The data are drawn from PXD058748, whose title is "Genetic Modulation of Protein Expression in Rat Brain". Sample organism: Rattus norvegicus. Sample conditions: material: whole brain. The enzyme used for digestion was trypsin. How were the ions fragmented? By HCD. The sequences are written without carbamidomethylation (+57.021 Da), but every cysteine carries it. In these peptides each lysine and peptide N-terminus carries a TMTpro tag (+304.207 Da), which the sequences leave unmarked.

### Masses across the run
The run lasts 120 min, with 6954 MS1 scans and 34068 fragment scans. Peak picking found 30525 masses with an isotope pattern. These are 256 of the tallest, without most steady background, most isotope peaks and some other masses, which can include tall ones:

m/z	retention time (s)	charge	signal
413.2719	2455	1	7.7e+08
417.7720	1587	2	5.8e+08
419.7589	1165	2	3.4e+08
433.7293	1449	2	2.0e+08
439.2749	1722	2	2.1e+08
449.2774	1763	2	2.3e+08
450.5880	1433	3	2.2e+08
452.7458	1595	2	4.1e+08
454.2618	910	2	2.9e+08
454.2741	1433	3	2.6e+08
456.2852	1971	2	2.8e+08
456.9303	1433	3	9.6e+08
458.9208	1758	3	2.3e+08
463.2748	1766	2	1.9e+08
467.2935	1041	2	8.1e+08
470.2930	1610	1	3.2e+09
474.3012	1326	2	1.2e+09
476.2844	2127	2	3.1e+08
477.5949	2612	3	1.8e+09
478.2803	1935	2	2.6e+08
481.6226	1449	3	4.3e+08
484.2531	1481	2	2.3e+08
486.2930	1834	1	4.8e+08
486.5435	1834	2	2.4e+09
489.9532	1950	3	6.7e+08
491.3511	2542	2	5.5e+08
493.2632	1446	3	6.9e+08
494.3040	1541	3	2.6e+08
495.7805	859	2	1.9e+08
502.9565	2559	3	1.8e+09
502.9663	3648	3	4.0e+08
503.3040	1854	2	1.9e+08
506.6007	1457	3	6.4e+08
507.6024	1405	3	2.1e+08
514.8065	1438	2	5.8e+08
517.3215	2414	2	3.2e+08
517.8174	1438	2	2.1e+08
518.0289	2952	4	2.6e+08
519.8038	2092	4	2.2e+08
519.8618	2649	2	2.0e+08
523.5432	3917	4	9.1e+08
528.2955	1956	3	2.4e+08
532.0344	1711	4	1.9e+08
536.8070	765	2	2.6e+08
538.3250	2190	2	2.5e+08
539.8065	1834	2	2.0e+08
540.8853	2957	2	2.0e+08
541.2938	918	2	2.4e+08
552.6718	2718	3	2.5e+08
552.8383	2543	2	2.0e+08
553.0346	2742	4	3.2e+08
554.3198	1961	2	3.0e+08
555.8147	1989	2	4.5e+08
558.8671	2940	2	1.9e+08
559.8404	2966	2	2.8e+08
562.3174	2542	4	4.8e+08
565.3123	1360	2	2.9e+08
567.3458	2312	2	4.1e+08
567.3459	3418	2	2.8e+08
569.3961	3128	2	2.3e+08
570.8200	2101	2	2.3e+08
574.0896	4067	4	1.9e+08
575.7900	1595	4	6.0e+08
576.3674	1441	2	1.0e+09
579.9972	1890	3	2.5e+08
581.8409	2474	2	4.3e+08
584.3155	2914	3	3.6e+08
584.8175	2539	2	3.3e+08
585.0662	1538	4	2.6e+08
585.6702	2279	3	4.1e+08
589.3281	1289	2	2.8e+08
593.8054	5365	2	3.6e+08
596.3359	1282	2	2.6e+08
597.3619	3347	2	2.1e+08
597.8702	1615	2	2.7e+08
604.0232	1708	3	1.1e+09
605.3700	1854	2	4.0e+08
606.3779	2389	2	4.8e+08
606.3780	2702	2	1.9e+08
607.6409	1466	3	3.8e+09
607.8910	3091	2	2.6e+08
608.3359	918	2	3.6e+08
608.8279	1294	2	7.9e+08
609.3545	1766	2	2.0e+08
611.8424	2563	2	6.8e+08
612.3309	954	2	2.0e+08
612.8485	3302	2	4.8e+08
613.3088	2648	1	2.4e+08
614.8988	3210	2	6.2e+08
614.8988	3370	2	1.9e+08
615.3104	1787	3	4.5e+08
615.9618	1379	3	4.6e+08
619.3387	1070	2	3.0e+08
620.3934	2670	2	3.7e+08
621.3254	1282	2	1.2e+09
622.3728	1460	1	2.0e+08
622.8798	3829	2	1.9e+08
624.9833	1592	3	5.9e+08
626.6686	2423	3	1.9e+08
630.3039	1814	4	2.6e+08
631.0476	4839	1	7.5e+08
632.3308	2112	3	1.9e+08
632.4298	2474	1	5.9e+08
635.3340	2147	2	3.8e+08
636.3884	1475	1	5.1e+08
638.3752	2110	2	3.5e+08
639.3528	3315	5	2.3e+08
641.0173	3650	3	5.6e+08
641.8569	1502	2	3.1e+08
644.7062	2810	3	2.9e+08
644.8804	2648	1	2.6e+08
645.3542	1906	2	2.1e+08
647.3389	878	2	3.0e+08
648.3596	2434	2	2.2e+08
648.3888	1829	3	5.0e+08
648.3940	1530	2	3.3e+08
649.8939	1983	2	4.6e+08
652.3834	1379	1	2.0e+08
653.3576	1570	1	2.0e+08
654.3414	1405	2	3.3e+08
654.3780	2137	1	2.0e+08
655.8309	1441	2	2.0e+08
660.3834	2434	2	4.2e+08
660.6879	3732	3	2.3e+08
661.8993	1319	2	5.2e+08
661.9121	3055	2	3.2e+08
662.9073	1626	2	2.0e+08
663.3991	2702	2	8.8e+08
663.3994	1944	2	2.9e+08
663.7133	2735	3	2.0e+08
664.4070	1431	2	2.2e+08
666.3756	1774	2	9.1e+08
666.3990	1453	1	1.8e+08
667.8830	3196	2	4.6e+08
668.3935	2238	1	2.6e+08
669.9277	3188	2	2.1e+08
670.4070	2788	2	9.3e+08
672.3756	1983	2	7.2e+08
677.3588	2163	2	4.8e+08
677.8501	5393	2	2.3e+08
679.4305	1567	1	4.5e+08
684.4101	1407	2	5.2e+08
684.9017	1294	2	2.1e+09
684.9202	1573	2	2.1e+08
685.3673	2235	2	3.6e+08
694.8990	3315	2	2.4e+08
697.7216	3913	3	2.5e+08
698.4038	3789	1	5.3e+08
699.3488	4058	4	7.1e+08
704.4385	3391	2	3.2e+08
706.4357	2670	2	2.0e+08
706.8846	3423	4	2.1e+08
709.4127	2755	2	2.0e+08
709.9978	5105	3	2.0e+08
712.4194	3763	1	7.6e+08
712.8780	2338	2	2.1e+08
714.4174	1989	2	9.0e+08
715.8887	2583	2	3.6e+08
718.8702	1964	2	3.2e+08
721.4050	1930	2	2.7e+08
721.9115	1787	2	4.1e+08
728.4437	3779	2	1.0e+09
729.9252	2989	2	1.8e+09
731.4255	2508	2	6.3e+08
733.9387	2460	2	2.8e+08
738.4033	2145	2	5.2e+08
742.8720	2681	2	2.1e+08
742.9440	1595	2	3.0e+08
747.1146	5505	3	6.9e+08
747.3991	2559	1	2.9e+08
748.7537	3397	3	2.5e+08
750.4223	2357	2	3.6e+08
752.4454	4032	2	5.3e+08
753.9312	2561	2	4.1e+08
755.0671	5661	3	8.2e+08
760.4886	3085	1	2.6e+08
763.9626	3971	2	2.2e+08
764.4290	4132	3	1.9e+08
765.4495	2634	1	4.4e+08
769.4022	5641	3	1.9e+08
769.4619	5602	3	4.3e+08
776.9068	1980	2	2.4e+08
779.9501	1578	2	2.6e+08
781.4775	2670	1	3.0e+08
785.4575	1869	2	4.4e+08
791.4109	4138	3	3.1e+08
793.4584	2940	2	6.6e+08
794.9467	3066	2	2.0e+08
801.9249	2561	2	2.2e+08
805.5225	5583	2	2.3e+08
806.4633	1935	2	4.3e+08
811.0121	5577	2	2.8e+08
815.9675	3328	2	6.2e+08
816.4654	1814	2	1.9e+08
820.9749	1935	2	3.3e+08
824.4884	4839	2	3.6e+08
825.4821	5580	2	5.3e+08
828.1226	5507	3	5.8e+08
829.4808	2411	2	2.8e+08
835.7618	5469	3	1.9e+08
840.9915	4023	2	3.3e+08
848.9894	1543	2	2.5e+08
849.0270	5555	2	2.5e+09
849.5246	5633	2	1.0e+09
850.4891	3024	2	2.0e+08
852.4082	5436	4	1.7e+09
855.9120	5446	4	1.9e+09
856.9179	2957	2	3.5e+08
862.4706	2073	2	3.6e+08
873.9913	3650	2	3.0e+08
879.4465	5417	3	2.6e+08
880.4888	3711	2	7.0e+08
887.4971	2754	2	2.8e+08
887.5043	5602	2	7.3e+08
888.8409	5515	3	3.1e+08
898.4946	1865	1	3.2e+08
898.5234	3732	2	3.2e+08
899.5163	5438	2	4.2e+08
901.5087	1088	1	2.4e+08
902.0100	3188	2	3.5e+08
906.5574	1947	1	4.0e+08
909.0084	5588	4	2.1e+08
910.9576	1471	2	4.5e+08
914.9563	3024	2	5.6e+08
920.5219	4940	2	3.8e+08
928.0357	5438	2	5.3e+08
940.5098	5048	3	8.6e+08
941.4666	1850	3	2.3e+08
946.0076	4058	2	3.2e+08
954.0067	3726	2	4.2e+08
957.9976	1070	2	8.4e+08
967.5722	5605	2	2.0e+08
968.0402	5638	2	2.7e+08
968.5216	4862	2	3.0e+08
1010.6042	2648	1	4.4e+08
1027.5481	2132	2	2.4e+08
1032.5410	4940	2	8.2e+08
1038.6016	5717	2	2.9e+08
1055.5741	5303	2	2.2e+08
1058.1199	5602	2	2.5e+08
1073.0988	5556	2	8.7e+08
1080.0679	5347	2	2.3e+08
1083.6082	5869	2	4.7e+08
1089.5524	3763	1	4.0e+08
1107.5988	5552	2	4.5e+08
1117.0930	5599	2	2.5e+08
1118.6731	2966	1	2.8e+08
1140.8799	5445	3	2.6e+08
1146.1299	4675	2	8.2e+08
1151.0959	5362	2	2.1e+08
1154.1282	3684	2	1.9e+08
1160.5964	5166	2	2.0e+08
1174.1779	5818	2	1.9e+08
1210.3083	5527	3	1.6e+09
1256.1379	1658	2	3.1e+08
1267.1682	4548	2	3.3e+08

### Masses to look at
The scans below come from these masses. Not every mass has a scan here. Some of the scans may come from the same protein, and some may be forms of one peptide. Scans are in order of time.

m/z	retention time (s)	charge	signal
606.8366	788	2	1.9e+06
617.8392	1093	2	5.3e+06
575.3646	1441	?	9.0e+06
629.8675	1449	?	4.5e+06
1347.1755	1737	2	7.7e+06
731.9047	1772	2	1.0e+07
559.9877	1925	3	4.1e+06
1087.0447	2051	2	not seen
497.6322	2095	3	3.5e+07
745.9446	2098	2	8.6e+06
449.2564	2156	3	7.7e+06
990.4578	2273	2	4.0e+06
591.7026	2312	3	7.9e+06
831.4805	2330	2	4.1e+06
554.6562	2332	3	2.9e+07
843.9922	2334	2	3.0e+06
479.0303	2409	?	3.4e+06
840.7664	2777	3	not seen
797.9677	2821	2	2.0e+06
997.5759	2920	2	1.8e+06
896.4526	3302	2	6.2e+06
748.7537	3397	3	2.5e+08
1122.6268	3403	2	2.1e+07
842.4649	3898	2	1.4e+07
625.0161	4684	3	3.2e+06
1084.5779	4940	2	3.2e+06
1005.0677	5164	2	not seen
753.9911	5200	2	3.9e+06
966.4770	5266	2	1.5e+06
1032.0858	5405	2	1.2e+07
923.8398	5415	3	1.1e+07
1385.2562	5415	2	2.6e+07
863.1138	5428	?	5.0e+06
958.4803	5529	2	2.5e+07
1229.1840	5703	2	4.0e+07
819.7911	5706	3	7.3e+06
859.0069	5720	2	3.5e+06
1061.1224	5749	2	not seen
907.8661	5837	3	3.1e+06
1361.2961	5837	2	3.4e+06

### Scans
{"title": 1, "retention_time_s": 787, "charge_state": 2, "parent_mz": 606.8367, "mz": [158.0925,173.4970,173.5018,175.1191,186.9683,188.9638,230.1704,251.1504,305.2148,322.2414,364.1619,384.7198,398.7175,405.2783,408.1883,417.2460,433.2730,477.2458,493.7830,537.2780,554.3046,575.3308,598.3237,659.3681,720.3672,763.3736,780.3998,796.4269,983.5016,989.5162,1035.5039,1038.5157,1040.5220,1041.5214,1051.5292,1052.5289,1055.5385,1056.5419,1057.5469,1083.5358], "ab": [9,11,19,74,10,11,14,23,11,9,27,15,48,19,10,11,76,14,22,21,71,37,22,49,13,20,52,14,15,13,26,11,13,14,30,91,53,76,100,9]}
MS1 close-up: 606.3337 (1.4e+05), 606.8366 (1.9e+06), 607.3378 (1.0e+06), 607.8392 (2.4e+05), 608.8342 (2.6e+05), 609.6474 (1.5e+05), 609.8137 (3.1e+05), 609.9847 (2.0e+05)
Assignment: QPEHLER, 0.50; alternatively other, 0.50
Assignments: 158.0925 is y1-17; 175.1191 is y1; 251.1504 is int. HL; 305.2148 is tag ion; 364.1619 is int. PEH; 398.7175 is b4(2+); 405.2783 is a1; 417.2460 is y3; 433.2730 is b1; 477.2458 is int. PEHL; 537.2780 is y4-17; 554.3046 is y4; 598.3237 is precursor-17(2+); 659.3681 is b3; 763.3736 is y6-17; 780.3998 is y6; 796.4269 is b4

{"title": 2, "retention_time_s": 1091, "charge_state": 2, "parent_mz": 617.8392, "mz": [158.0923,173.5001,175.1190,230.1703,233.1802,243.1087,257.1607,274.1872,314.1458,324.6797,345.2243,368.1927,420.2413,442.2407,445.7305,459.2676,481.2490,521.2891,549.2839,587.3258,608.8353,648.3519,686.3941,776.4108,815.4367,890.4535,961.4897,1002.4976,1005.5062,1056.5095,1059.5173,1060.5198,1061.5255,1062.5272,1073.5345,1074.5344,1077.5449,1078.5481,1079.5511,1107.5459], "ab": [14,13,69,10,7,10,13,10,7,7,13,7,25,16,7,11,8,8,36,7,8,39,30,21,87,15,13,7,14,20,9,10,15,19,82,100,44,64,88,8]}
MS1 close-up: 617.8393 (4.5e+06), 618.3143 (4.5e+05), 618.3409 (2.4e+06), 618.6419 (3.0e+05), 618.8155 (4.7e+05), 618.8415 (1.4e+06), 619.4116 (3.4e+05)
Assignment: DEVQNAVR, 0.99
Assignments: 158.0923 is y1-17; 175.1190 is y1; 243.1087 is int. QN; 257.1607 is y2-17; 274.1872 is y2; 314.1458 is int. QNA; 345.2243 is y3; 420.2413 is b1; 442.2407 is y4-17; 459.2676 is y4; 521.2891 is a2; 549.2839 is b2; 587.3258 is y5; 608.8353 is precursor-18(2+); 648.3519 is b3; 686.3941 is y6; 776.4108 is b4; 815.4367 is y7; 890.4535 is b5; 961.4897 is b6

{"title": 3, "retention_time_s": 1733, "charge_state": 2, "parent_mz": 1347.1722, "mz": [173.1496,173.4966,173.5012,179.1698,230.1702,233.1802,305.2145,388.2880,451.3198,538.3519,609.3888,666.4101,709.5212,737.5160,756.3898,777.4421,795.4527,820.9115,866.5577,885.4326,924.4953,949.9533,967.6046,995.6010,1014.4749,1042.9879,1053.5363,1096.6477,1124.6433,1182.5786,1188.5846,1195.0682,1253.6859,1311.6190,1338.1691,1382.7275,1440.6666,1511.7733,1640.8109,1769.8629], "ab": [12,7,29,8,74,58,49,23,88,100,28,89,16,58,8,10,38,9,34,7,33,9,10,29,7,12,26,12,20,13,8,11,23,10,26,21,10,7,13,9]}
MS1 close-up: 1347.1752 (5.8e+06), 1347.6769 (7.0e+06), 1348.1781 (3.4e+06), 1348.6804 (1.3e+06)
Assignment: KEEEEEEEEEEGASK, 0.99
Assignments: 305.2145 is tag ion; 451.3198 is y1; 538.3519 is y2; 609.3888 is y3; 666.4101 is y4; 709.5212 is a1; 737.5160 is b1; 756.3898 is b7(2+); 777.4421 is y5-18; 795.4527 is y5; 820.9115 is b8(2+); 866.5577 is b2; 885.4326 is b9(2+); 924.4953 is y6; 949.9533 is b10(2+); 967.6046 is a3; 995.6010 is b3; 1014.4749 is b11(2+); 1042.9879 is b12(2+); 1053.5363 is y7; 1096.6477 is a4; 1124.6433 is b4; 1182.5786 is y8; 1253.6859 is b5; 1311.6190 is y9; 1338.1691 is precursor-18(2+); 1382.7275 is b6; 1440.6666 is y10; 1511.7733 is b7; 1640.8109 is b8; 1769.8629 is b9

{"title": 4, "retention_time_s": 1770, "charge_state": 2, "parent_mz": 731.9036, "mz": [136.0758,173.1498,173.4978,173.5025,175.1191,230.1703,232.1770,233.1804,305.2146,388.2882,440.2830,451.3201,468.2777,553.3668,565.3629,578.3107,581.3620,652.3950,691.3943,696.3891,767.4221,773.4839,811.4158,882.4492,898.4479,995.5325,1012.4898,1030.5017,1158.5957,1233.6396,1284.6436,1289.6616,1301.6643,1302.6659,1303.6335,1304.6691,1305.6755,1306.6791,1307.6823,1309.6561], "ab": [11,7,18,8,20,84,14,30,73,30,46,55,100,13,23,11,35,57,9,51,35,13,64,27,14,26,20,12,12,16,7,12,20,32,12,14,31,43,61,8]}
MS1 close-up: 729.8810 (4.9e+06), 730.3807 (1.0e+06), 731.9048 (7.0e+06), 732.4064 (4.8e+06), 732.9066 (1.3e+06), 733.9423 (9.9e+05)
Assignment: YLDDSNK, 0.65; alternatively LYDDSNK, 0.10; alternatively other, 0.25
Assignments under the best match: 136.0758 is imm(Y); 305.2146 is tag ion; 440.2830 is a1; 451.3201 is y1; 468.2777 is b1; 553.3668 is a2; 565.3629 is y2; 581.3620 is b2; 652.3950 is y3; 696.3891 is b3; 767.4221 is y4; 811.4158 is b4; 882.4492 is y5; 898.4479 is b5; 995.5325 is y6; 1012.4898 is b6

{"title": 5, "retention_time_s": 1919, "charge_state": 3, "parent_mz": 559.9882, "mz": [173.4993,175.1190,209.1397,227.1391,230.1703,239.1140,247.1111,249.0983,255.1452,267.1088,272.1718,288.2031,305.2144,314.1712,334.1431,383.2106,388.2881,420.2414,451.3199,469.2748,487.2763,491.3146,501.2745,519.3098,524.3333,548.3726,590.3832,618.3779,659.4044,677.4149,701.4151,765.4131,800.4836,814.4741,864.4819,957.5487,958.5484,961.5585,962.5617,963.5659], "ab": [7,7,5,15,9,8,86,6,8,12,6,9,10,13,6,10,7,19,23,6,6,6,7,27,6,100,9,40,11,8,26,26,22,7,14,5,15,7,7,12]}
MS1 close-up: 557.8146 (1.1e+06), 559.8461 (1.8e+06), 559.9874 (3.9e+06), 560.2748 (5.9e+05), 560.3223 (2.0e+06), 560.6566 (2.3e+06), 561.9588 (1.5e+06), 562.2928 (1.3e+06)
Assignment: DVVM(+15.99)VHEPK, 0.99
Assignments: 239.1140 is int. HE-28; 247.1111 is int. VM(+15.99); 249.0983 is int. HE-18; 267.1088 is int. HE; 305.2144 is tag ion; 420.2414 is b1; 451.3199 is y1; 491.3146 is a2; 501.2745 is b6(2+); 519.3098 is b2; 548.3726 is y2; 590.3832 is a3; 618.3779 is b3; 659.4044 is y3-18; 677.4149 is y3; 701.4151 is b4-64; 765.4131 is b4; 800.4836 is b5-64; 814.4741 is y4; 864.4819 is b5

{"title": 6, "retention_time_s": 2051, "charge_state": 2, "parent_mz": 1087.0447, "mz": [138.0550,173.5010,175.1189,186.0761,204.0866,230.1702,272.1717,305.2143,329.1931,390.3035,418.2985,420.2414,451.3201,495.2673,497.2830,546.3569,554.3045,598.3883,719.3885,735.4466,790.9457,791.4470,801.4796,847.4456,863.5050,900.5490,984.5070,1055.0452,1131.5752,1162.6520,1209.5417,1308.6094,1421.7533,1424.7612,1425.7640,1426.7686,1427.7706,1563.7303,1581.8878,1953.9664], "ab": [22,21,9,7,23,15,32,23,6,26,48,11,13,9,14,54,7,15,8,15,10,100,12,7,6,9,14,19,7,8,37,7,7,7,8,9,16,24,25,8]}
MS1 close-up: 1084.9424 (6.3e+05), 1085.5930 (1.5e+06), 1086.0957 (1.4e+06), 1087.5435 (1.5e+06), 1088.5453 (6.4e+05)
Assignment: IQPGTVPGCNNSM(+15.99)PAGPR, 0.90
Assignments: 175.1189 is y1; 272.1717 is y2; 305.2143 is tag ion; 329.1931 is y3; 390.3035 is a1; 418.2985 is b1; 497.2830 is y5; 546.3569 is b2; 801.4796 is b5; 900.5490 is b6; 1055.0452 is precursor-64(2+); 1209.5417 is y12-64; 1308.6094 is y13-64; 1563.7303 is y16-64

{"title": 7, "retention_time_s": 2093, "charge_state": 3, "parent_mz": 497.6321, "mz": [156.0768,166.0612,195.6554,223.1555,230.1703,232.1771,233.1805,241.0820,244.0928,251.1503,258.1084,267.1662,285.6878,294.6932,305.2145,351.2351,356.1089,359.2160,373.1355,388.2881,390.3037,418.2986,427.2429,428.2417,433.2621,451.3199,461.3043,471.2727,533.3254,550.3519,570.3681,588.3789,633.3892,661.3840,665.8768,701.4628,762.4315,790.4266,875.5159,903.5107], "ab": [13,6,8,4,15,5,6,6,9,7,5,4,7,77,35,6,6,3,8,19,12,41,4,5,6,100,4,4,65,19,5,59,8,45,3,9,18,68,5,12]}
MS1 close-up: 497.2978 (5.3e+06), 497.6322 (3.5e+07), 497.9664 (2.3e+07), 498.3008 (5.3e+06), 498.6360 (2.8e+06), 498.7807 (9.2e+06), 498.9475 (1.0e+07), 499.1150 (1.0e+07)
Assignment: IDQEIHK, 0.99
Assignments: 223.1555 is int. IH-28; 244.0928 is int. DQ; 251.1503 is int. IH; 258.1084 is int. QE; 294.6932 is y2(2+); 305.2145 is tag ion; 351.2351 is y3(2+); 373.1355 is int. DQE; 390.3037 is a1; 418.2986 is b1; 451.3199 is y1; 471.2727 is y5-17(2+); 533.3254 is b2; 570.3681 is y2-18; 588.3789 is y2; 633.3892 is a3; 661.3840 is b3; 701.4628 is y3; 762.4315 is a4; 790.4266 is b4; 875.5159 is a5; 903.5107 is b5

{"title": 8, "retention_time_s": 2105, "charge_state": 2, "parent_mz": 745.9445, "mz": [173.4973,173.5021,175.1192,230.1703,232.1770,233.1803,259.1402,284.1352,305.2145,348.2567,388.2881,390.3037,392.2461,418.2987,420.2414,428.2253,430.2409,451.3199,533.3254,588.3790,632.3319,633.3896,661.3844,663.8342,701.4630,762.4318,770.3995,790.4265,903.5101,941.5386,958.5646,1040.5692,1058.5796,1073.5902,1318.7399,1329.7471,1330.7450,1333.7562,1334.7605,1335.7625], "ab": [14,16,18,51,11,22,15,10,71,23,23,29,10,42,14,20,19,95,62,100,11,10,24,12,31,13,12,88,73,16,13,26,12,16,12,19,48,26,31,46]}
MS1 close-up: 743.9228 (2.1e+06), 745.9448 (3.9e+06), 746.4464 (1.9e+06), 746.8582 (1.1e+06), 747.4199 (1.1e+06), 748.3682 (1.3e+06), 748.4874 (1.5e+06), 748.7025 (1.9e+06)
Same neutral mass as scan 7, at another charge and at about the same time. Recurring here: scan 7's b1, b2, b3, b4, b5, y1, y2 and y3.
Assignment: IDQEIHK, 0.99
Assignments: 305.2145 is tag ion; 390.3037 is a1; 418.2987 is b1; 451.3199 is y1; 533.3254 is b2; 588.3790 is y2; 633.3896 is a3; 661.3844 is b3; 701.4630 is y3; 762.4318 is a4; 790.4265 is b4; 903.5101 is b5; 941.5386 is y5-17; 958.5646 is y5; 1040.5692 is b6; 1073.5902 is y6

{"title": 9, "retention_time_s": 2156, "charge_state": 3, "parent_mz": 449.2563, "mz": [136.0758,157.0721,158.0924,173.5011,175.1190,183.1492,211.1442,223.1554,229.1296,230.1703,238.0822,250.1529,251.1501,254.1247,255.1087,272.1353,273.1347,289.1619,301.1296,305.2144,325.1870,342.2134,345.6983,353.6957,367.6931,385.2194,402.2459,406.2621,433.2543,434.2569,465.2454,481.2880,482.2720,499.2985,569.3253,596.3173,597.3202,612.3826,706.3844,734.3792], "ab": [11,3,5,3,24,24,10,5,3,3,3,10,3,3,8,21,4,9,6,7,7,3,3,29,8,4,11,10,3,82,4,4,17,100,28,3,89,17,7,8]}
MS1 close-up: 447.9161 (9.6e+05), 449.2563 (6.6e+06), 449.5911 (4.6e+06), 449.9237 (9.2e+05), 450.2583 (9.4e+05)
Assignment: EYHLPINR, 0.99
Assignments: 136.0758 is imm(Y); 158.0924 is y1-17; 175.1190 is y1; 183.1492 is int. LP-28; 211.1442 is int. LP; 223.1554 is int. HL-28; 250.1529 is y4(2+); 251.1501 is int. HL; 272.1353 is y2-17; 273.1347 is int. YH-28; 289.1619 is y2; 301.1296 is int. YH; 305.2144 is tag ion; 325.1870 is int. PIN; 367.6931 is b3(2+); 385.2194 is y3-17; 402.2459 is y3; 406.2621 is a1; 434.2569 is b1; 481.2880 is y4-18; 482.2720 is y4-17; 499.2985 is y4; 569.3253 is a2; 597.3202 is b2; 612.3826 is y5; 706.3844 is a3; 734.3792 is b3

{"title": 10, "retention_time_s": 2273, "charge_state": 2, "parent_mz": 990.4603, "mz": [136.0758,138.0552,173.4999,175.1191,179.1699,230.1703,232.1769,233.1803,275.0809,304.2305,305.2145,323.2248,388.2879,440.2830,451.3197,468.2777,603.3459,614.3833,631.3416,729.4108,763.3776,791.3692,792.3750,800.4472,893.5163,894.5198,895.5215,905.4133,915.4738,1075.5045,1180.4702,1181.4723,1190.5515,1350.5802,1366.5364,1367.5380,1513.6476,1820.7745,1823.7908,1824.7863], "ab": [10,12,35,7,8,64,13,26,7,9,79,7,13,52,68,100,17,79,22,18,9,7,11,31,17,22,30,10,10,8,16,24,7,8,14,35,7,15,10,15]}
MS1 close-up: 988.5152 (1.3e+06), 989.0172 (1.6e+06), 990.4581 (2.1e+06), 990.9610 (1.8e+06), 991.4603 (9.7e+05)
Assignment: YYCNCDADYK, 0.99
Assignments: 136.0758 is imm(Y); 275.0809 is int. CN; 305.2145 is tag ion; 440.2830 is a1; 451.3197 is y1; 468.2777 is b1; 603.3459 is a2; 614.3833 is y2; 631.3416 is b2; 729.4108 is y3; 763.3776 is a3; 791.3692 is b3; 800.4472 is y4; 905.4133 is b4; 915.4738 is y5; 1075.5045 is y6; 1180.4702 is b6; 1366.5364 is b8

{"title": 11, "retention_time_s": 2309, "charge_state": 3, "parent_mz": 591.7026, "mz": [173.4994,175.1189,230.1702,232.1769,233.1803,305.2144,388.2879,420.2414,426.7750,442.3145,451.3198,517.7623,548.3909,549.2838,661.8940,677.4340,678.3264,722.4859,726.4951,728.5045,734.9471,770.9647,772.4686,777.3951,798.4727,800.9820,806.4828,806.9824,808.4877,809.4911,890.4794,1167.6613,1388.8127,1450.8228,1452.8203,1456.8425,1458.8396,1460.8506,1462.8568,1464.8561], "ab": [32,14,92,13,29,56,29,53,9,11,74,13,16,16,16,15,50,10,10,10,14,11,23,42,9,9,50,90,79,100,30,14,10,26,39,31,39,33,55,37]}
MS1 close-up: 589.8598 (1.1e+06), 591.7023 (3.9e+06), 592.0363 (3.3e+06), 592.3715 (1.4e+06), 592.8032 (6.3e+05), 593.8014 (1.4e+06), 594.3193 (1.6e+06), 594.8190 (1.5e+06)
Assignment: DEEVLKK, 0.99
Assignments: 305.2144 is tag ion; 420.2414 is b1; 442.3145 is y2(2+); 451.3198 is y1; 548.3909 is y4(2+); 549.2838 is b2; 661.8940 is b6(2+); 677.4340 is y6(2+); 678.3264 is b3; 777.3951 is b4; 890.4794 is b5

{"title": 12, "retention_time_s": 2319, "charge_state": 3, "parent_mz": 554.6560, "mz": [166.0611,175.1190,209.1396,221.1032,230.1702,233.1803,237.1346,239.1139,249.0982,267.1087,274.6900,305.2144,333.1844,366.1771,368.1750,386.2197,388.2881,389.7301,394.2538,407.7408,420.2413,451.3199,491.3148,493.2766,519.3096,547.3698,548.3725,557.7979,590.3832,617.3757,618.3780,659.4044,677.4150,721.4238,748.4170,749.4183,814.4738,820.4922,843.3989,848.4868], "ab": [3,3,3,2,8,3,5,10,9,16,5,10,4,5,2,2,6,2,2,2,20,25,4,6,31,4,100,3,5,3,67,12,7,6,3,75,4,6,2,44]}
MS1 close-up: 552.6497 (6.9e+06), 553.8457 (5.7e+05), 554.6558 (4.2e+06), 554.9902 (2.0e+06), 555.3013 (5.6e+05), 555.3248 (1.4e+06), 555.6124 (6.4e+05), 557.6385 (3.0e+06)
Relative to scan 5, this peptide measures about 16.00 Da lighter. Recurring here: scan 5's b1, b2, b3, y1, y2, y3 and y4. Moved by the same mass, divided by the ion's charge: that scan's b4 to 749.4183, b5 to 848.4868, b6(2+) to 493.2766.
Assignment: DVVMVHEPK, 0.99
Assignments: 209.1396 is int. VH-28; 237.1346 is int. VH; 239.1139 is int. HE-28; 249.0982 is int. HE-18; 267.1087 is int. HE; 274.6900 is y2(2+); 305.2144 is tag ion; 366.1771 is int. VHE; 368.1750 is int. MVH; 407.7408 is y4(2+); 420.2413 is b1; 451.3199 is y1; 491.3148 is a2; 493.2766 is b6(2+); 519.3096 is b2; 548.3725 is y2; 557.7979 is b7(2+); 590.3832 is a3; 618.3780 is b3; 659.4044 is y3-18; 677.4150 is y3; 721.4238 is a4; 749.4183 is b4; 814.4738 is y4; 820.4922 is a5; 848.4868 is b5

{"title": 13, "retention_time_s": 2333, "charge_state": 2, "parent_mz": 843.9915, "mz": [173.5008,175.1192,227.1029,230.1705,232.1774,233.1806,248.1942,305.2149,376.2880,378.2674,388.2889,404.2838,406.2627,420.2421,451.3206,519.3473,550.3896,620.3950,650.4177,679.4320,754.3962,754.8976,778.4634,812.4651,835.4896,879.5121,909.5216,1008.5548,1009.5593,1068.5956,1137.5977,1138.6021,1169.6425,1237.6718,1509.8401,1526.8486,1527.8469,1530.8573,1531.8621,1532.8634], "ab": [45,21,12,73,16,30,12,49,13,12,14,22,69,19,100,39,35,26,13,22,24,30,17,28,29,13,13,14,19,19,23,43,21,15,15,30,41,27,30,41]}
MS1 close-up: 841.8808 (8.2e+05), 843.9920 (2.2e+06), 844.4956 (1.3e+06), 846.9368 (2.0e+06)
Assignment: TLTGTTEEVK, 0.99
Assignments: 305.2149 is tag ion; 378.2674 is a1; 406.2627 is b1; 451.3206 is y1; 519.3473 is b2; 550.3896 is y2; 620.3950 is b3; 679.4320 is y3; 778.4634 is b5; 879.5121 is b6; 909.5216 is y5; 1008.5548 is b7; 1137.5977 is b8

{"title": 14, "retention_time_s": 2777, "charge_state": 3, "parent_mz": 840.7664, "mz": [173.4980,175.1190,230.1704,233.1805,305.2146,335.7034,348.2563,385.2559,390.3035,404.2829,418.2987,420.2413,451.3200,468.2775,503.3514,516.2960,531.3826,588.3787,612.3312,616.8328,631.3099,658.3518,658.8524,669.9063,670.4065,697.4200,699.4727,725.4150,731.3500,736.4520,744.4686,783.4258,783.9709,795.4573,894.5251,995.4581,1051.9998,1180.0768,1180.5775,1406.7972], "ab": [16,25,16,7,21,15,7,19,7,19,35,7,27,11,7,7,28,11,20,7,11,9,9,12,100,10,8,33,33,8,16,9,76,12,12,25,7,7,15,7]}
Assignment: LLPAASSDAESGTGSSDREPLR, 0.90
Assignments: 175.1190 is y1; 305.2146 is tag ion; 335.7034 is y5(2+); 385.2559 is y3; 390.3035 is a1; 418.2987 is b1; 531.3826 is b2; 631.3099 is y12(2+); 699.4727 is b4; 731.3500 is y14(2+); 995.4581 is y20(2+); 1051.9998 is y21(2+)

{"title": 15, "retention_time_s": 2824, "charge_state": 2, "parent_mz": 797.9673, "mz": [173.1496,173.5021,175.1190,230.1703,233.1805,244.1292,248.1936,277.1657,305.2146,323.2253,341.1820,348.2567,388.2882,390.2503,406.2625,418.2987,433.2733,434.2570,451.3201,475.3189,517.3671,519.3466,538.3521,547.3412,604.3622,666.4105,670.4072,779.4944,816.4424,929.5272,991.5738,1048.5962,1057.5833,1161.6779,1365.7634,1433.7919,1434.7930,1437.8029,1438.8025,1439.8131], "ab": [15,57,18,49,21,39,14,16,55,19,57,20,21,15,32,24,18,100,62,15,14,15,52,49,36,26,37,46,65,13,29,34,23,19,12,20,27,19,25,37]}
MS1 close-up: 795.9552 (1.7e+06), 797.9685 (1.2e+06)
Assignment: ELGPDLQSK, 0.99
Assignments: 305.2146 is tag ion; 390.2503 is y4(2+); 406.2625 is a1; 434.2570 is b1; 451.3201 is y1; 519.3466 is a2; 538.3521 is y2; 547.3412 is b2; 604.3622 is b3; 666.4105 is y3; 779.4944 is y4; 816.4424 is b5; 929.5272 is b6; 991.5738 is y6; 1048.5962 is y7; 1057.5833 is b7; 1161.6779 is y8

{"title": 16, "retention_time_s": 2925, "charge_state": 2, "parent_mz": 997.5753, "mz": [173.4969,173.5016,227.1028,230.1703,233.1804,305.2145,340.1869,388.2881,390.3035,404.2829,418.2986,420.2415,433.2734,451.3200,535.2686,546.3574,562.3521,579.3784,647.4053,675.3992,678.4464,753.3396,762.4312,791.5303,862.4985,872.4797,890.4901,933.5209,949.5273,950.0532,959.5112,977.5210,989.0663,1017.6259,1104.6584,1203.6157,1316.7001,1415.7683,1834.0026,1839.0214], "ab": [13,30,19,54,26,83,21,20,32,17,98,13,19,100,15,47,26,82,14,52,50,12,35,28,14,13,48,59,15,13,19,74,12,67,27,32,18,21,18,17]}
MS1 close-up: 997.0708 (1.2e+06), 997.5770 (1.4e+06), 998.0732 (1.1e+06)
Assignment: LQESQSPELVQK, 0.99
Assignments: 227.1028 is int. PE; 305.2145 is tag ion; 340.1869 is int. PEL; 390.3035 is a1; 418.2986 is b1; 451.3200 is y1; 546.3574 is b2; 562.3521 is y2-17; 579.3784 is y2; 647.4053 is a3; 675.3992 is b3; 678.4464 is y3; 762.4312 is b4; 791.5303 is y4; 862.4985 is a5; 872.4797 is b5-18; 890.4901 is b5; 949.5273 is a6; 959.5112 is b6-18; 977.5210 is b6; 989.0663 is precursor-17(2+); 1017.6259 is y6; 1104.6584 is y7; 1203.6157 is b8; 1316.7001 is b9; 1415.7683 is b10

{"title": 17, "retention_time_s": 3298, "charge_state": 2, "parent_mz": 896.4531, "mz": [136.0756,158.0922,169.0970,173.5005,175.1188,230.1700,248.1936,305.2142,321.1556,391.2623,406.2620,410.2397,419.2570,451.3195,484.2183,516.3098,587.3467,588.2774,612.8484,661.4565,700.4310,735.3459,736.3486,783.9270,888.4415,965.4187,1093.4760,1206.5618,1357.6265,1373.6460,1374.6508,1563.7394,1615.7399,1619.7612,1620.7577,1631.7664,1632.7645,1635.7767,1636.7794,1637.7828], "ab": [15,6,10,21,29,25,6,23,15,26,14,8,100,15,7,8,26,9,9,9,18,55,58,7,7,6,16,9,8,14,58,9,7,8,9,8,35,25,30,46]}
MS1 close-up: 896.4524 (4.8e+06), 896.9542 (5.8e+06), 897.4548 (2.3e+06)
Assignment: NPAIQNDFSYYR, 0.99
Assignments: 136.0756 is imm(Y); 158.0922 is y1-17; 169.0970 is int. PA; 175.1188 is y1; 305.2142 is tag ion; 321.1556 is y2-17; 391.2623 is a1; 410.2397 is int. PAIQ; 419.2570 is b1; 484.2183 is y3-17; 516.3098 is b2; 587.3467 is b3; 588.2774 is y4; 700.4310 is b4; 735.3459 is y5; 1373.6460 is y11

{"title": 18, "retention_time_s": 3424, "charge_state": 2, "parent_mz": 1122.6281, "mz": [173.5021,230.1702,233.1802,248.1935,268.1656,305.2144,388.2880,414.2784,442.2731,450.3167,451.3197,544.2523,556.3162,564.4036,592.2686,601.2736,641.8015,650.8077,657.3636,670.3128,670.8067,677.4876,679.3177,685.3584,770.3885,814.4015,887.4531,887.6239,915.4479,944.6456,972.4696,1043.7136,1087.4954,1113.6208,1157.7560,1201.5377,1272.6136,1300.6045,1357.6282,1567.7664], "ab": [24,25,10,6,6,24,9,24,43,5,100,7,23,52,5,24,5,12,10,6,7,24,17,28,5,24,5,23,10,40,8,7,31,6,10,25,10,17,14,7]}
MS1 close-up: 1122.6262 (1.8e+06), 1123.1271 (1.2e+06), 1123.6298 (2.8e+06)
Assignment: HNEETGDNVGPLIIK, 0.99
Assignments: 268.1656 is int. GPL; 305.2144 is tag ion; 414.2784 is a1; 442.2731 is b1; 451.3197 is y1; 544.2523 is b7(2+); 556.3162 is b2; 564.4036 is y2; 592.2686 is b8-18(2+); 601.2736 is b8(2+); 641.8015 is b9-18(2+); 650.8077 is b9(2+); 657.3636 is a3; 670.3128 is b10-18(2+); 670.8067 is b10-17(2+); 677.4876 is y3; 679.3177 is b10(2+); 685.3584 is b3; 814.4015 is b4; 887.4531 is a5; 887.6239 is y5; 915.4479 is b5; 944.6456 is y6; 972.4696 is b6; 1043.7136 is y7; 1087.4954 is b7; 1113.6208 is precursor-18(2+); 1157.7560 is y8; 1201.5377 is b8; 1272.6136 is a9; 1300.6045 is b9; 1357.6282 is b10; 1567.7664 is b12

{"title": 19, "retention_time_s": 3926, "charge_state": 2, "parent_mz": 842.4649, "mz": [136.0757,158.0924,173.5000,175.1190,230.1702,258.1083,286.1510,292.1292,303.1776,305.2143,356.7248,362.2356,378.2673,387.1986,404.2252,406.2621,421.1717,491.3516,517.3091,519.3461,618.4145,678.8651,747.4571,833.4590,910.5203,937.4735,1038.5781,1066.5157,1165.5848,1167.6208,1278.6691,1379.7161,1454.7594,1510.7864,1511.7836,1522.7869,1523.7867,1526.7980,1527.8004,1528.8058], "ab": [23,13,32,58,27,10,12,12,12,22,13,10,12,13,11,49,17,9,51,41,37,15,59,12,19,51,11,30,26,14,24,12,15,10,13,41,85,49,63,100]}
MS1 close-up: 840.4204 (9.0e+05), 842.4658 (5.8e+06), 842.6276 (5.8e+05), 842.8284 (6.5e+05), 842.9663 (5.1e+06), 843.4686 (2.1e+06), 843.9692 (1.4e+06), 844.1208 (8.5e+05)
Assignment: TLVEYQELTGAR, 0.99
Assignments: 136.0757 is imm(Y); 158.0924 is y1-17; 175.1190 is y1; 258.1083 is int. QE; 286.1510 is y3-17; 292.1292 is int. YQ; 303.1776 is y3; 305.2143 is tag ion; 378.2673 is a1; 387.1986 is y4-17; 404.2252 is y4; 406.2621 is b1; 421.1717 is int. EYQ; 491.3516 is a2; 517.3091 is y5; 519.3461 is b2; 618.4145 is b3; 747.4571 is b4; 833.4590 is precursor-18(2+); 910.5203 is b5; 937.4735 is y8; 1038.5781 is b6; 1066.5157 is y9; 1165.5848 is y10; 1167.6208 is b7; 1278.6691 is y11

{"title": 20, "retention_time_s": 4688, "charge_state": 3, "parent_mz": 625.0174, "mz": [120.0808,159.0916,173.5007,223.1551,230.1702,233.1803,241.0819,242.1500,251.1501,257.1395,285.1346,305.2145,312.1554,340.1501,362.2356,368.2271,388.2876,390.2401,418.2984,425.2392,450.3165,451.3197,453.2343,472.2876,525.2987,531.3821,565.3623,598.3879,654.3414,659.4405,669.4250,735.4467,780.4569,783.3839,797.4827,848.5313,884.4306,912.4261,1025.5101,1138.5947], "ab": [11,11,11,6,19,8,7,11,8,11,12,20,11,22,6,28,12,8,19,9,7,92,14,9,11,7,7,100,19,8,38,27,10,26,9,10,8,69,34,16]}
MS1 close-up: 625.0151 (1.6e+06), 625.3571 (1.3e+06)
Assignment: GYEEEILHFK, 0.99
Assignments: 120.0808 is imm(F); 223.1551 is int. LH-28; 251.1501 is int. LH; 257.1395 is int. HF-28; 285.1346 is int. HF; 305.2145 is tag ion; 362.2356 is b1; 368.2271 is y3(2+); 451.3197 is y1; 525.2987 is b2; 598.3879 is y2; 654.3414 is b3; 735.4467 is y3; 783.3839 is b4; 848.5313 is y4; 884.4306 is a5; 912.4261 is b5; 1025.5101 is b6; 1138.5947 is b7

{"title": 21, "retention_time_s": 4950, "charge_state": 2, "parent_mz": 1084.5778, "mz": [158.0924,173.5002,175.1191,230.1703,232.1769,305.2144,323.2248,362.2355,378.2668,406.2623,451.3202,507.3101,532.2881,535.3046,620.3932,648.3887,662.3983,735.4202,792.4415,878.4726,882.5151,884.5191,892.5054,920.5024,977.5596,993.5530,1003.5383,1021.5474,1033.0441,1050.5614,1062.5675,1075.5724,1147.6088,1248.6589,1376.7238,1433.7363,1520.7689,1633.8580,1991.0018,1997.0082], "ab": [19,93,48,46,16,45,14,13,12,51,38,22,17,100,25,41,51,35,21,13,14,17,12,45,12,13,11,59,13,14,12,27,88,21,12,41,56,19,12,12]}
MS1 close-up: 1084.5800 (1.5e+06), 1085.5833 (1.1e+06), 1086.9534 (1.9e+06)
Assignment: TELSGQTPATSELNFLR, 0.99
Assignments: 158.0924 is y1-17; 175.1191 is y1; 305.2144 is tag ion; 378.2668 is a1; 406.2623 is b1; 507.3101 is a2; 532.2881 is y4-17; 535.3046 is b2; 620.3932 is a3; 648.3887 is b3; 662.3983 is y5; 735.4202 is b4; 792.4415 is b5; 878.4726 is y7; 892.5054 is a6; 920.5024 is b6; 993.5530 is a7; 1003.5383 is b7-18; 1021.5474 is b7; 1050.5614 is y9; 1075.5724 is precursor-18(2+); 1147.6088 is y10; 1248.6589 is y11; 1376.7238 is y12; 1433.7363 is y13; 1520.7689 is y14; 1633.8580 is y15

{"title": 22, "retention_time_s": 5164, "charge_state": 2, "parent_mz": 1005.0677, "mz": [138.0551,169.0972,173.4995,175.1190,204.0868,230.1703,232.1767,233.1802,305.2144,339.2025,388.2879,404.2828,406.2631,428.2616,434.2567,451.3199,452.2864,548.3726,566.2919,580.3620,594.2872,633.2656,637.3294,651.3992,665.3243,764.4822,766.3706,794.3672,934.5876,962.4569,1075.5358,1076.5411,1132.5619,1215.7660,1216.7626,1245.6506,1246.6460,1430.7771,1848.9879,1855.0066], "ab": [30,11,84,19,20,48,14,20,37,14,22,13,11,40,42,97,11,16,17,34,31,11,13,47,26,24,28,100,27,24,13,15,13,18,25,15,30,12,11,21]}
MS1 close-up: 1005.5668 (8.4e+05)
Assignment: ECAEPALGLLAEK, 0.99
Assignments: 169.0972 is int. PA; 305.2144 is tag ion; 339.2025 is int. PALG; 406.2631 is a1; 434.2567 is b1; 451.3199 is y1; 452.2864 is int. PALGL; 566.2919 is a2; 580.3620 is y2; 594.2872 is b2; 637.3294 is a3; 651.3992 is y3; 665.3243 is b3; 764.4822 is y4; 766.3706 is a4; 794.3672 is b4; 934.5876 is y6; 962.4569 is b6; 1075.5358 is b7; 1076.5411 is b7 isotope; 1132.5619 is b8; 1215.7660 is y9; 1216.7626 is y9 isotope; 1245.6506 is b9

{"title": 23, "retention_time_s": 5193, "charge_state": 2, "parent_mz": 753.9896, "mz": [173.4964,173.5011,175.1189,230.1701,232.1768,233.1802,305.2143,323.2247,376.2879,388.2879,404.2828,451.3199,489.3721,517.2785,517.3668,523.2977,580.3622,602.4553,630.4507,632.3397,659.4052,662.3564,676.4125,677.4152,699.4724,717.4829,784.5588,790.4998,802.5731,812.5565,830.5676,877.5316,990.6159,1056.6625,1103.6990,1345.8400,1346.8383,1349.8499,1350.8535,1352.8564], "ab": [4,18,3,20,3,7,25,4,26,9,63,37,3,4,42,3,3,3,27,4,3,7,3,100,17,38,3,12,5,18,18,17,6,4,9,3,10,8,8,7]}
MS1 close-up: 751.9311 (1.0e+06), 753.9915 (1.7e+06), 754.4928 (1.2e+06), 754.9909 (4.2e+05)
Assignment: VLLSLPEK, 0.99
Assignments: 305.2143 is tag ion; 376.2879 is a1; 404.2828 is b1; 451.3199 is y1; 489.3721 is a2; 517.3668 is b2; 580.3622 is y2; 602.4553 is a3; 630.4507 is b3; 659.4052 is y3-18; 677.4152 is y3; 699.4724 is b4-18; 717.4829 is b4; 790.4998 is y4; 802.5731 is a5; 812.5565 is b5-18; 830.5676 is b5; 877.5316 is y5; 990.6159 is y6; 1056.6625 is b7; 1103.6990 is y7

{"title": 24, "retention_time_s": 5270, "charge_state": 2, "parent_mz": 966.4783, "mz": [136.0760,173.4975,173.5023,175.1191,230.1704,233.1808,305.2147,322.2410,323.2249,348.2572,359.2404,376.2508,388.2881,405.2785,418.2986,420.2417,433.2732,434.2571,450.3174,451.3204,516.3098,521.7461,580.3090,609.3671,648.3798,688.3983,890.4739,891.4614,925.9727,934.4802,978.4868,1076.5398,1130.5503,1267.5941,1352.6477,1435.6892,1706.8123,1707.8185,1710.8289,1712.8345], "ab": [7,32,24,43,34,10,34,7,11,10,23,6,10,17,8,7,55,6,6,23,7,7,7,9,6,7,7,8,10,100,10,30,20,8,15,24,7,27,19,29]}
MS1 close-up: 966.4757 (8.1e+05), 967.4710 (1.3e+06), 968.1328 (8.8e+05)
Assignment: QM(+15.99)FEGEMASLEALR, 0.99
Assignments: 175.1191 is y1; 305.2147 is tag ion; 359.2404 is y3; 405.2785 is a1; 433.2732 is b1; 516.3098 is b2-64; 580.3090 is b2; 688.3983 is y6; 890.4739 is y8; 934.4802 is precursor-64(2+); 978.4868 is b6-64; 1076.5398 is y10; 1267.5941 is b9-64; 1352.6477 is y12; 1435.6892 is y13-64

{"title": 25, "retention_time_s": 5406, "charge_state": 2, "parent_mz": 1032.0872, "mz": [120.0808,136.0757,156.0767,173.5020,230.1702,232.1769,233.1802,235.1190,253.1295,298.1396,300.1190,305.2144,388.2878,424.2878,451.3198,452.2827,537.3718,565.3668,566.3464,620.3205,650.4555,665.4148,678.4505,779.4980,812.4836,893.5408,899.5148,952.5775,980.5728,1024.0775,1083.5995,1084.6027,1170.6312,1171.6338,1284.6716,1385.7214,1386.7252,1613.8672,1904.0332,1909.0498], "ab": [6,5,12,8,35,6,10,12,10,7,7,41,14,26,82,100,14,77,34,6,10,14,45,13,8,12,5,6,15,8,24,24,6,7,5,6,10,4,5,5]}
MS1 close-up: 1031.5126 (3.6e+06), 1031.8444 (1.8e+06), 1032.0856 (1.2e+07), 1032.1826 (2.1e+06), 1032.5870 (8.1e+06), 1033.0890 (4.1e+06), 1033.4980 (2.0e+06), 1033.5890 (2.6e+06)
Assignment: FLITNSPSSFVDK, 0.99
Assignments: 120.0808 is imm(F); 305.2144 is tag ion; 424.2878 is a1; 451.3198 is y1; 452.2827 is b1; 537.3718 is a2; 565.3668 is b2; 566.3464 is y2; 650.4555 is a3; 665.4148 is y3; 678.4505 is b3; 779.4980 is b4; 812.4836 is y4; 893.5408 is b5; 899.5148 is y5; 952.5775 is a6; 980.5728 is b6; 1083.5995 is y7; 1084.6027 is y7 isotope; 1170.6312 is y8; 1171.6338 is y8 isotope; 1284.6716 is y9; 1385.7214 is y10; 1386.7252 is y10 isotope

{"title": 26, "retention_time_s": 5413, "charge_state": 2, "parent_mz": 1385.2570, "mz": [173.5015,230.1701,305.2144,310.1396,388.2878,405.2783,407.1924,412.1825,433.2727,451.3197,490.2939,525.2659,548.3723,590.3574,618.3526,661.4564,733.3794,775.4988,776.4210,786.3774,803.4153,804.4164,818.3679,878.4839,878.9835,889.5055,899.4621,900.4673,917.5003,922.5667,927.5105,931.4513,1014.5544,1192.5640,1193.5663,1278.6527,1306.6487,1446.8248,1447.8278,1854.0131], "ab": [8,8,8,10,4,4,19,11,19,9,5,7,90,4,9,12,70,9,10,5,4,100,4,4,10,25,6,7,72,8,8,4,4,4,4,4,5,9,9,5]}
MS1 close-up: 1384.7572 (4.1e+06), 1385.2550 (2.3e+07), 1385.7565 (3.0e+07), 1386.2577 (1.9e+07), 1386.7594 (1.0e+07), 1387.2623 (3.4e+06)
Assignment: QGQDAIPPPDPGEQIFNLPK, 0.99
Assignments: 305.2144 is tag ion; 310.1396 is int. PPD; 405.2783 is a1; 407.1924 is int. PPPD; 412.1825 is int. PGEQ; 433.2727 is b1; 451.3197 is y1; 490.2939 is b2; 525.2659 is int. PGEQI; 548.3723 is y2; 590.3574 is a3; 618.3526 is b3; 661.4564 is y3; 733.3794 is b4; 775.4988 is y4; 776.4210 is a5; 804.4164 is b5; 878.4839 is y13(2+); 889.5055 is a6; 900.4673 is b6-17; 917.5003 is b6; 922.5667 is y5; 1014.5544 is b7; 1306.6487 is b10-17; 1446.8248 is y10; 1447.8278 is y10 isotope

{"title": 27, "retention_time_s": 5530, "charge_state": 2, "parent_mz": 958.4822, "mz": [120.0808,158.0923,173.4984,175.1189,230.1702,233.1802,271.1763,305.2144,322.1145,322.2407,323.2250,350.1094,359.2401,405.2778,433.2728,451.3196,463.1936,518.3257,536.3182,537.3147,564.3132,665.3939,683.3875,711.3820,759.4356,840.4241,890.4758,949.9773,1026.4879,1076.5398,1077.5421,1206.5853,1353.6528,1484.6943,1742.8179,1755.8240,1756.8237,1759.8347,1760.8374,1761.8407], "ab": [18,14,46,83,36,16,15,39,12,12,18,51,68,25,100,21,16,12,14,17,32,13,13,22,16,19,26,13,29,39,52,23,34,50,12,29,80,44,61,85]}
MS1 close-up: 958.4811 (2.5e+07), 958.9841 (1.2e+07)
Relative to scan 24, this peptide measures about 15.99 Da lighter. Shared peaks include that scan's b1, y1, y3, y8 and y10. Moved by the same mass: scan 24's b2 to 564.3132.
Assignment: QMFEGEMASLEALR, 0.99
Assignments: 120.0808 is imm(F); 158.0923 is y1-17; 175.1189 is y1; 271.1763 is y2-17; 305.2144 is tag ion; 359.2401 is y3; 405.2778 is a1; 433.2728 is b1; 536.3182 is a2; 564.3132 is b2; 683.3875 is a3; 711.3820 is b3; 759.4356 is y7; 840.4241 is b4; 890.4758 is y8; 949.9773 is precursor-17(2+); 1026.4879 is b6; 1076.5398 is y10; 1077.5421 is y10 isotope

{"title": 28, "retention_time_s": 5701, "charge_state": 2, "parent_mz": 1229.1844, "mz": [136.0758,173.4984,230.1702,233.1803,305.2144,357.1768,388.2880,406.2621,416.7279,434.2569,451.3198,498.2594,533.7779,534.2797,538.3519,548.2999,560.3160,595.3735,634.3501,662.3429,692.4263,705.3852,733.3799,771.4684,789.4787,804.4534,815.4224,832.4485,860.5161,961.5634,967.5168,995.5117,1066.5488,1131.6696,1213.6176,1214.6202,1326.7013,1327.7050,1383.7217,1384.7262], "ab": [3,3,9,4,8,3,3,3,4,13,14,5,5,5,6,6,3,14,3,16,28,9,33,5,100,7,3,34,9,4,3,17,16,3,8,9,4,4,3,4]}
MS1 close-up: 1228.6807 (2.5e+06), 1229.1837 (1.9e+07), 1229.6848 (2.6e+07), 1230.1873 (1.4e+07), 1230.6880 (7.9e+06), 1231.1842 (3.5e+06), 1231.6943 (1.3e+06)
Assignment: ENNAVYAFLGLTAPPGSK, 0.99
Assignments: 136.0758 is imm(Y); 305.2144 is tag ion; 406.2621 is a1; 434.2569 is b1; 451.3198 is y1; 538.3519 is y2; 548.2999 is b2; 595.3735 is y3; 634.3501 is a3; 662.3429 is b3; 692.4263 is y4; 705.3852 is a4; 733.3799 is b4; 771.4684 is y5-18; 789.4787 is y5; 804.4534 is y13-18(2+); 815.4224 is b5-17; 832.4485 is b5; 860.5161 is y6; 961.5634 is y7; 967.5168 is a6; 995.5117 is b6; 1066.5488 is b7; 1131.6696 is y9; 1213.6176 is b8; 1214.6202 is b8 isotope; 1326.7013 is b9; 1327.7050 is b9 isotope; 1383.7217 is b10; 1384.7262 is b10 isotope

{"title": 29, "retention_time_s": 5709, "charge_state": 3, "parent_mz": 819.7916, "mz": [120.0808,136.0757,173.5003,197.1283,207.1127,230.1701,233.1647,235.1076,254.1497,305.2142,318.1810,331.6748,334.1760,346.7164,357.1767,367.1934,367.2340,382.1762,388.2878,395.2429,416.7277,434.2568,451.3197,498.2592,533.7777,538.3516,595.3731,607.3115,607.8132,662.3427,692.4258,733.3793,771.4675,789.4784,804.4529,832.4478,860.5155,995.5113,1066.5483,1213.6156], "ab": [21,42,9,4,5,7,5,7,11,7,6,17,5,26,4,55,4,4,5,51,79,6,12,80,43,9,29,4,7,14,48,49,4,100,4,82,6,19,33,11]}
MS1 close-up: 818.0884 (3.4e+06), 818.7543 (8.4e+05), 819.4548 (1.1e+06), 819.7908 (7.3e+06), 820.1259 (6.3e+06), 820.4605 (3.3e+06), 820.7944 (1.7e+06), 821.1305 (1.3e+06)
Same neutral mass as scan 28, in a different charge state and at about the same time. The peaks in common include scan 28's b7, b8, y1, y2, y3, y4, y5 and y6.
Assignment: ENNAVYAFLGLTAPPGSK, 0.99
Assignments: 120.0808 is imm(F); 136.0757 is imm(Y); 207.1127 is int. YA-28; 235.1076 is int. YA; 305.2142 is tag ion; 318.1810 is int. FLG; 334.1760 is int. AVY; 346.7164 is y4(2+); 382.1762 is int. YAF; 395.2429 is y5(2+); 434.2568 is b1; 451.3197 is y1; 538.3516 is y2; 595.3731 is y3; 662.3427 is b3; 692.4258 is y4; 733.3793 is b4; 771.4675 is y5-18; 789.4784 is y5; 804.4529 is y13-18(2+); 832.4478 is b5; 860.5155 is y6; 995.5113 is b6; 1066.5483 is b7; 1213.6156 is b8

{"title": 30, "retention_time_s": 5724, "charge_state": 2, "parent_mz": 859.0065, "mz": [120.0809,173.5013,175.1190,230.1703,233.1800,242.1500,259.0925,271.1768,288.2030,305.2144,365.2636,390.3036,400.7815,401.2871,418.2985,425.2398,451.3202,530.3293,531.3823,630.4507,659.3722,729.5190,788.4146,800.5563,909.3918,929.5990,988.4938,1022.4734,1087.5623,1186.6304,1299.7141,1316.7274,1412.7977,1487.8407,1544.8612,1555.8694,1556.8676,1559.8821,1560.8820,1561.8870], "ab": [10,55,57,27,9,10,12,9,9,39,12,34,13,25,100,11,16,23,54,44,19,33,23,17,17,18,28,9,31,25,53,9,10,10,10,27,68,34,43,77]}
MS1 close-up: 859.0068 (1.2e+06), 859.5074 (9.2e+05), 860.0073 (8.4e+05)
Assignment: LLVVAEEEELLR, 0.99
Assignments: 175.1190 is y1; 259.0925 is int. EE; 271.1768 is y2-17; 288.2030 is y2; 305.2144 is tag ion; 390.3036 is a1; 401.2871 is y3; 418.2985 is b1; 530.3293 is y4; 531.3823 is b2; 630.4507 is b3; 659.3722 is y5; 729.5190 is b4; 788.4146 is y6; 800.5563 is b5; 929.5990 is b6; 988.4938 is y8; 1087.5623 is y9; 1186.6304 is y10; 1299.7141 is y11; 1316.7274 is b9

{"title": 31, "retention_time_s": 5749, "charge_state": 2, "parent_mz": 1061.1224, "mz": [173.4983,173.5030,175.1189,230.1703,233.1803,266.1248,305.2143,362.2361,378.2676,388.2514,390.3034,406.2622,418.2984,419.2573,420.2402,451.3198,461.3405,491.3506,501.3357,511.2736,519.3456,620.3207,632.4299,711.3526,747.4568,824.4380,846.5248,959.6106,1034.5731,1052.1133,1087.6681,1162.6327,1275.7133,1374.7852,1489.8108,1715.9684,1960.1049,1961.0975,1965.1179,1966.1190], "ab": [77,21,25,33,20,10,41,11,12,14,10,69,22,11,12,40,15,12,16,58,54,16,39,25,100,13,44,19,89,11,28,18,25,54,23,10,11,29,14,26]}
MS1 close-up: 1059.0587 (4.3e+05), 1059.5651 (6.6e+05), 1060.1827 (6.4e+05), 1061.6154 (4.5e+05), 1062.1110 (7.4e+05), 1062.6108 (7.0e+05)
Assignment: TLIDVLQPLIAEHQAR, 0.99
Assignments: 175.1189 is y1; 266.1248 is int. HQ; 305.2143 is tag ion; 378.2676 is a1; 406.2622 is b1; 491.3506 is a2; 501.3357 is b2-18; 511.2736 is y4; 519.3456 is b2; 632.4299 is b3; 711.3526 is y6; 747.4568 is b4; 824.4380 is y7; 846.5248 is b5; 959.6106 is b6; 1034.5731 is y9; 1052.1133 is precursor-18(2+); 1087.6681 is b7; 1162.6327 is y10; 1275.7133 is y11; 1374.7852 is y12; 1489.8108 is y13; 1715.9684 is y15

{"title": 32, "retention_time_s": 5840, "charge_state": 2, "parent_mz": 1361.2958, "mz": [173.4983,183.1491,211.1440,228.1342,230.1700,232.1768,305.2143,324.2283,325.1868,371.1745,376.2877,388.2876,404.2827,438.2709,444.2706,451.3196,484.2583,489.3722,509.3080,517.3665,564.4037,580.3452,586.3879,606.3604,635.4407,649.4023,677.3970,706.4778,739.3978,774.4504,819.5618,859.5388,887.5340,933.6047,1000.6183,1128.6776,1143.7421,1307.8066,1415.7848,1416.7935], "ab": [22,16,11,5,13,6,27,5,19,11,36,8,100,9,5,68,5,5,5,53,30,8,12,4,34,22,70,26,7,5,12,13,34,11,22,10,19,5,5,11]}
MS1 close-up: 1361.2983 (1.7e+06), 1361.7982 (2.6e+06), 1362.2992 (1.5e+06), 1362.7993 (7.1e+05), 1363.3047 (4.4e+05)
Assignment: VLCPIIQTADYPINLAAIK, 0.99
Assignments: 183.1491 is int. PI-28; 211.1440 is int. PI; 228.1342 is int. IN; 305.2143 is tag ion; 324.2283 is int. PII; 325.1868 is int. PIN; 371.1745 is int. LCP; 376.2877 is a1; 404.2827 is b1; 438.2709 is int. PINL; 451.3196 is y1; 484.2583 is int. LCPI; 489.3722 is a2; 509.3080 is int. PINLA; 517.3665 is b2; 564.4037 is y2; 580.3452 is int. PINLAA; 635.4407 is y3; 649.4023 is a3; 677.3970 is b3; 706.4778 is y4; 774.4504 is b4; 819.5618 is y5; 859.5388 is a5; 887.5340 is b5; 933.6047 is y6; 1000.6183 is b6; 1128.6776 is b7; 1143.7421 is y8; 1415.7848 is b10

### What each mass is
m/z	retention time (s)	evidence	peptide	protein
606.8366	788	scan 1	QPEHLER (only a guess)	Vasp, if the peptide is right
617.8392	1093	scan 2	DEVQNAVR	Col6a3
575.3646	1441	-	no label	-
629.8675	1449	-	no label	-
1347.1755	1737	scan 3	KEEEEEEEEEEGASK	Ina
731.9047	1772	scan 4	YLDDSNK (uncertain)	-
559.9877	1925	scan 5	DVVM(+15.99)VHEPK	Kif2a
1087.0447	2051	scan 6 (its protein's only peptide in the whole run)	IQPGTVPGCNNSM(+15.99)PAGPR	Plppr4 (rests on one peptide)
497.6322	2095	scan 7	IDQEIHK	Cntnap2
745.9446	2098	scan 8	IDQEIHK	Cntnap2
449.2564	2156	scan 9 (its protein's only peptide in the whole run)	EYHLPINR	Galm (rests on one peptide)
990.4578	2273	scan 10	YYCNCDADYK	Cntnap2
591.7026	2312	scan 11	DEEVLKK	Ddx39b
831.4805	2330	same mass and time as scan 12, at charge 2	DVVMVHEPK	Kif2a
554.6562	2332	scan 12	DVVMVHEPK	Kif2a
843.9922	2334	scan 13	TLTGTTEEVK	Col6a3
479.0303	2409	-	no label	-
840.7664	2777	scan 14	LLPAASSDAESGTGSSDREPLR	Mtcl1
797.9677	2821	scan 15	ELGPDLQSK	Mtcl1
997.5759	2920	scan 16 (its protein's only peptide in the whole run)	LQESQSPELVQK	Os9 (rests on one peptide)
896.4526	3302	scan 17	NPAIQNDFSYYR	Cyrib
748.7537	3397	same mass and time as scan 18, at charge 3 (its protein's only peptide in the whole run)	HNEETGDNVGPLIIK	Cisd1 (rests on one peptide)
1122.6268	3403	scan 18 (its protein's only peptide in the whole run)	HNEETGDNVGPLIIK	Cisd1 (rests on one peptide)
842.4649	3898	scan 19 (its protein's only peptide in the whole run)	TLVEYQELTGAR	Nova1 (rests on one peptide)
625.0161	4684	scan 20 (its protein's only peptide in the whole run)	GYEEEILHFK	Rad50 (rests on one peptide)
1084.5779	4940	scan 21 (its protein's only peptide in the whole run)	TELSGQTPATSELNFLR	Frmd5 (rests on one peptide)
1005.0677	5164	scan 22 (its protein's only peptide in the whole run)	ECAEPALGLLAEK	Asic2 (rests on one peptide)
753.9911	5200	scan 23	VLLSLPEK	Ccar2
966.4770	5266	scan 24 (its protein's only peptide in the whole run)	QM(+15.99)FEGEMASLEALR	Fn3k (rests on one peptide)
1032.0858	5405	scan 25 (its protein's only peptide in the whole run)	FLITNSPSSFVDK	Nt5dc3 (rests on one peptide)
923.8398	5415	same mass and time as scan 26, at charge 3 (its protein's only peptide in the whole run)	QGQDAIPPPDPGEQIFNLPK	Mapre2 (rests on one peptide)
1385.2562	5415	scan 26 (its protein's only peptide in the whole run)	QGQDAIPPPDPGEQIFNLPK	Mapre2 (rests on one peptide)
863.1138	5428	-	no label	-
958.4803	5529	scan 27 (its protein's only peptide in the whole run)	QMFEGEMASLEALR	Fn3k (rests on one peptide)
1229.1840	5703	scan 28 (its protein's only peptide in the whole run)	ENNAVYAFLGLTAPPGSK	Sh3bgrl (rests on one peptide)
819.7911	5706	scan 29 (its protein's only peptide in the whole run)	ENNAVYAFLGLTAPPGSK	Sh3bgrl (rests on one peptide)
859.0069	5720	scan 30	LLVVAEEEELLR	Mtcl1
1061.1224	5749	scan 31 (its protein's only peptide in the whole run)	TLIDVLQPLIAEHQAR	Wars1 (rests on one peptide)
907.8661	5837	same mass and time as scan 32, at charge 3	VLCPIIQTADYPINLAAIK	Clasp2
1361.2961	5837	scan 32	VLCPIIQTADYPINLAAIK	Clasp2

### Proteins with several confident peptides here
- Scans 2 and 13: 2 peptides of Collagen type VI alpha 3 chain (Col6a3, A0ABK0LI99). These scans cover residues 626-635 and 1091-1098 of its 3116 residues.
- Scans 7, 8 and 10: 2 peptides of Contactin associated protein 2 (Cntnap2, A0A8I6GH02). These scans cover residues 741-750 and 1164-1170 of its 1332 residues.
- Scans 14, 15 and 30: 3 peptides of Microtubule crosslinking factor 1 (Mtcl1, A0A8I6AVZ7). These scans cover residues 218-239, 319-330 and 919-927 of its 1983 residues.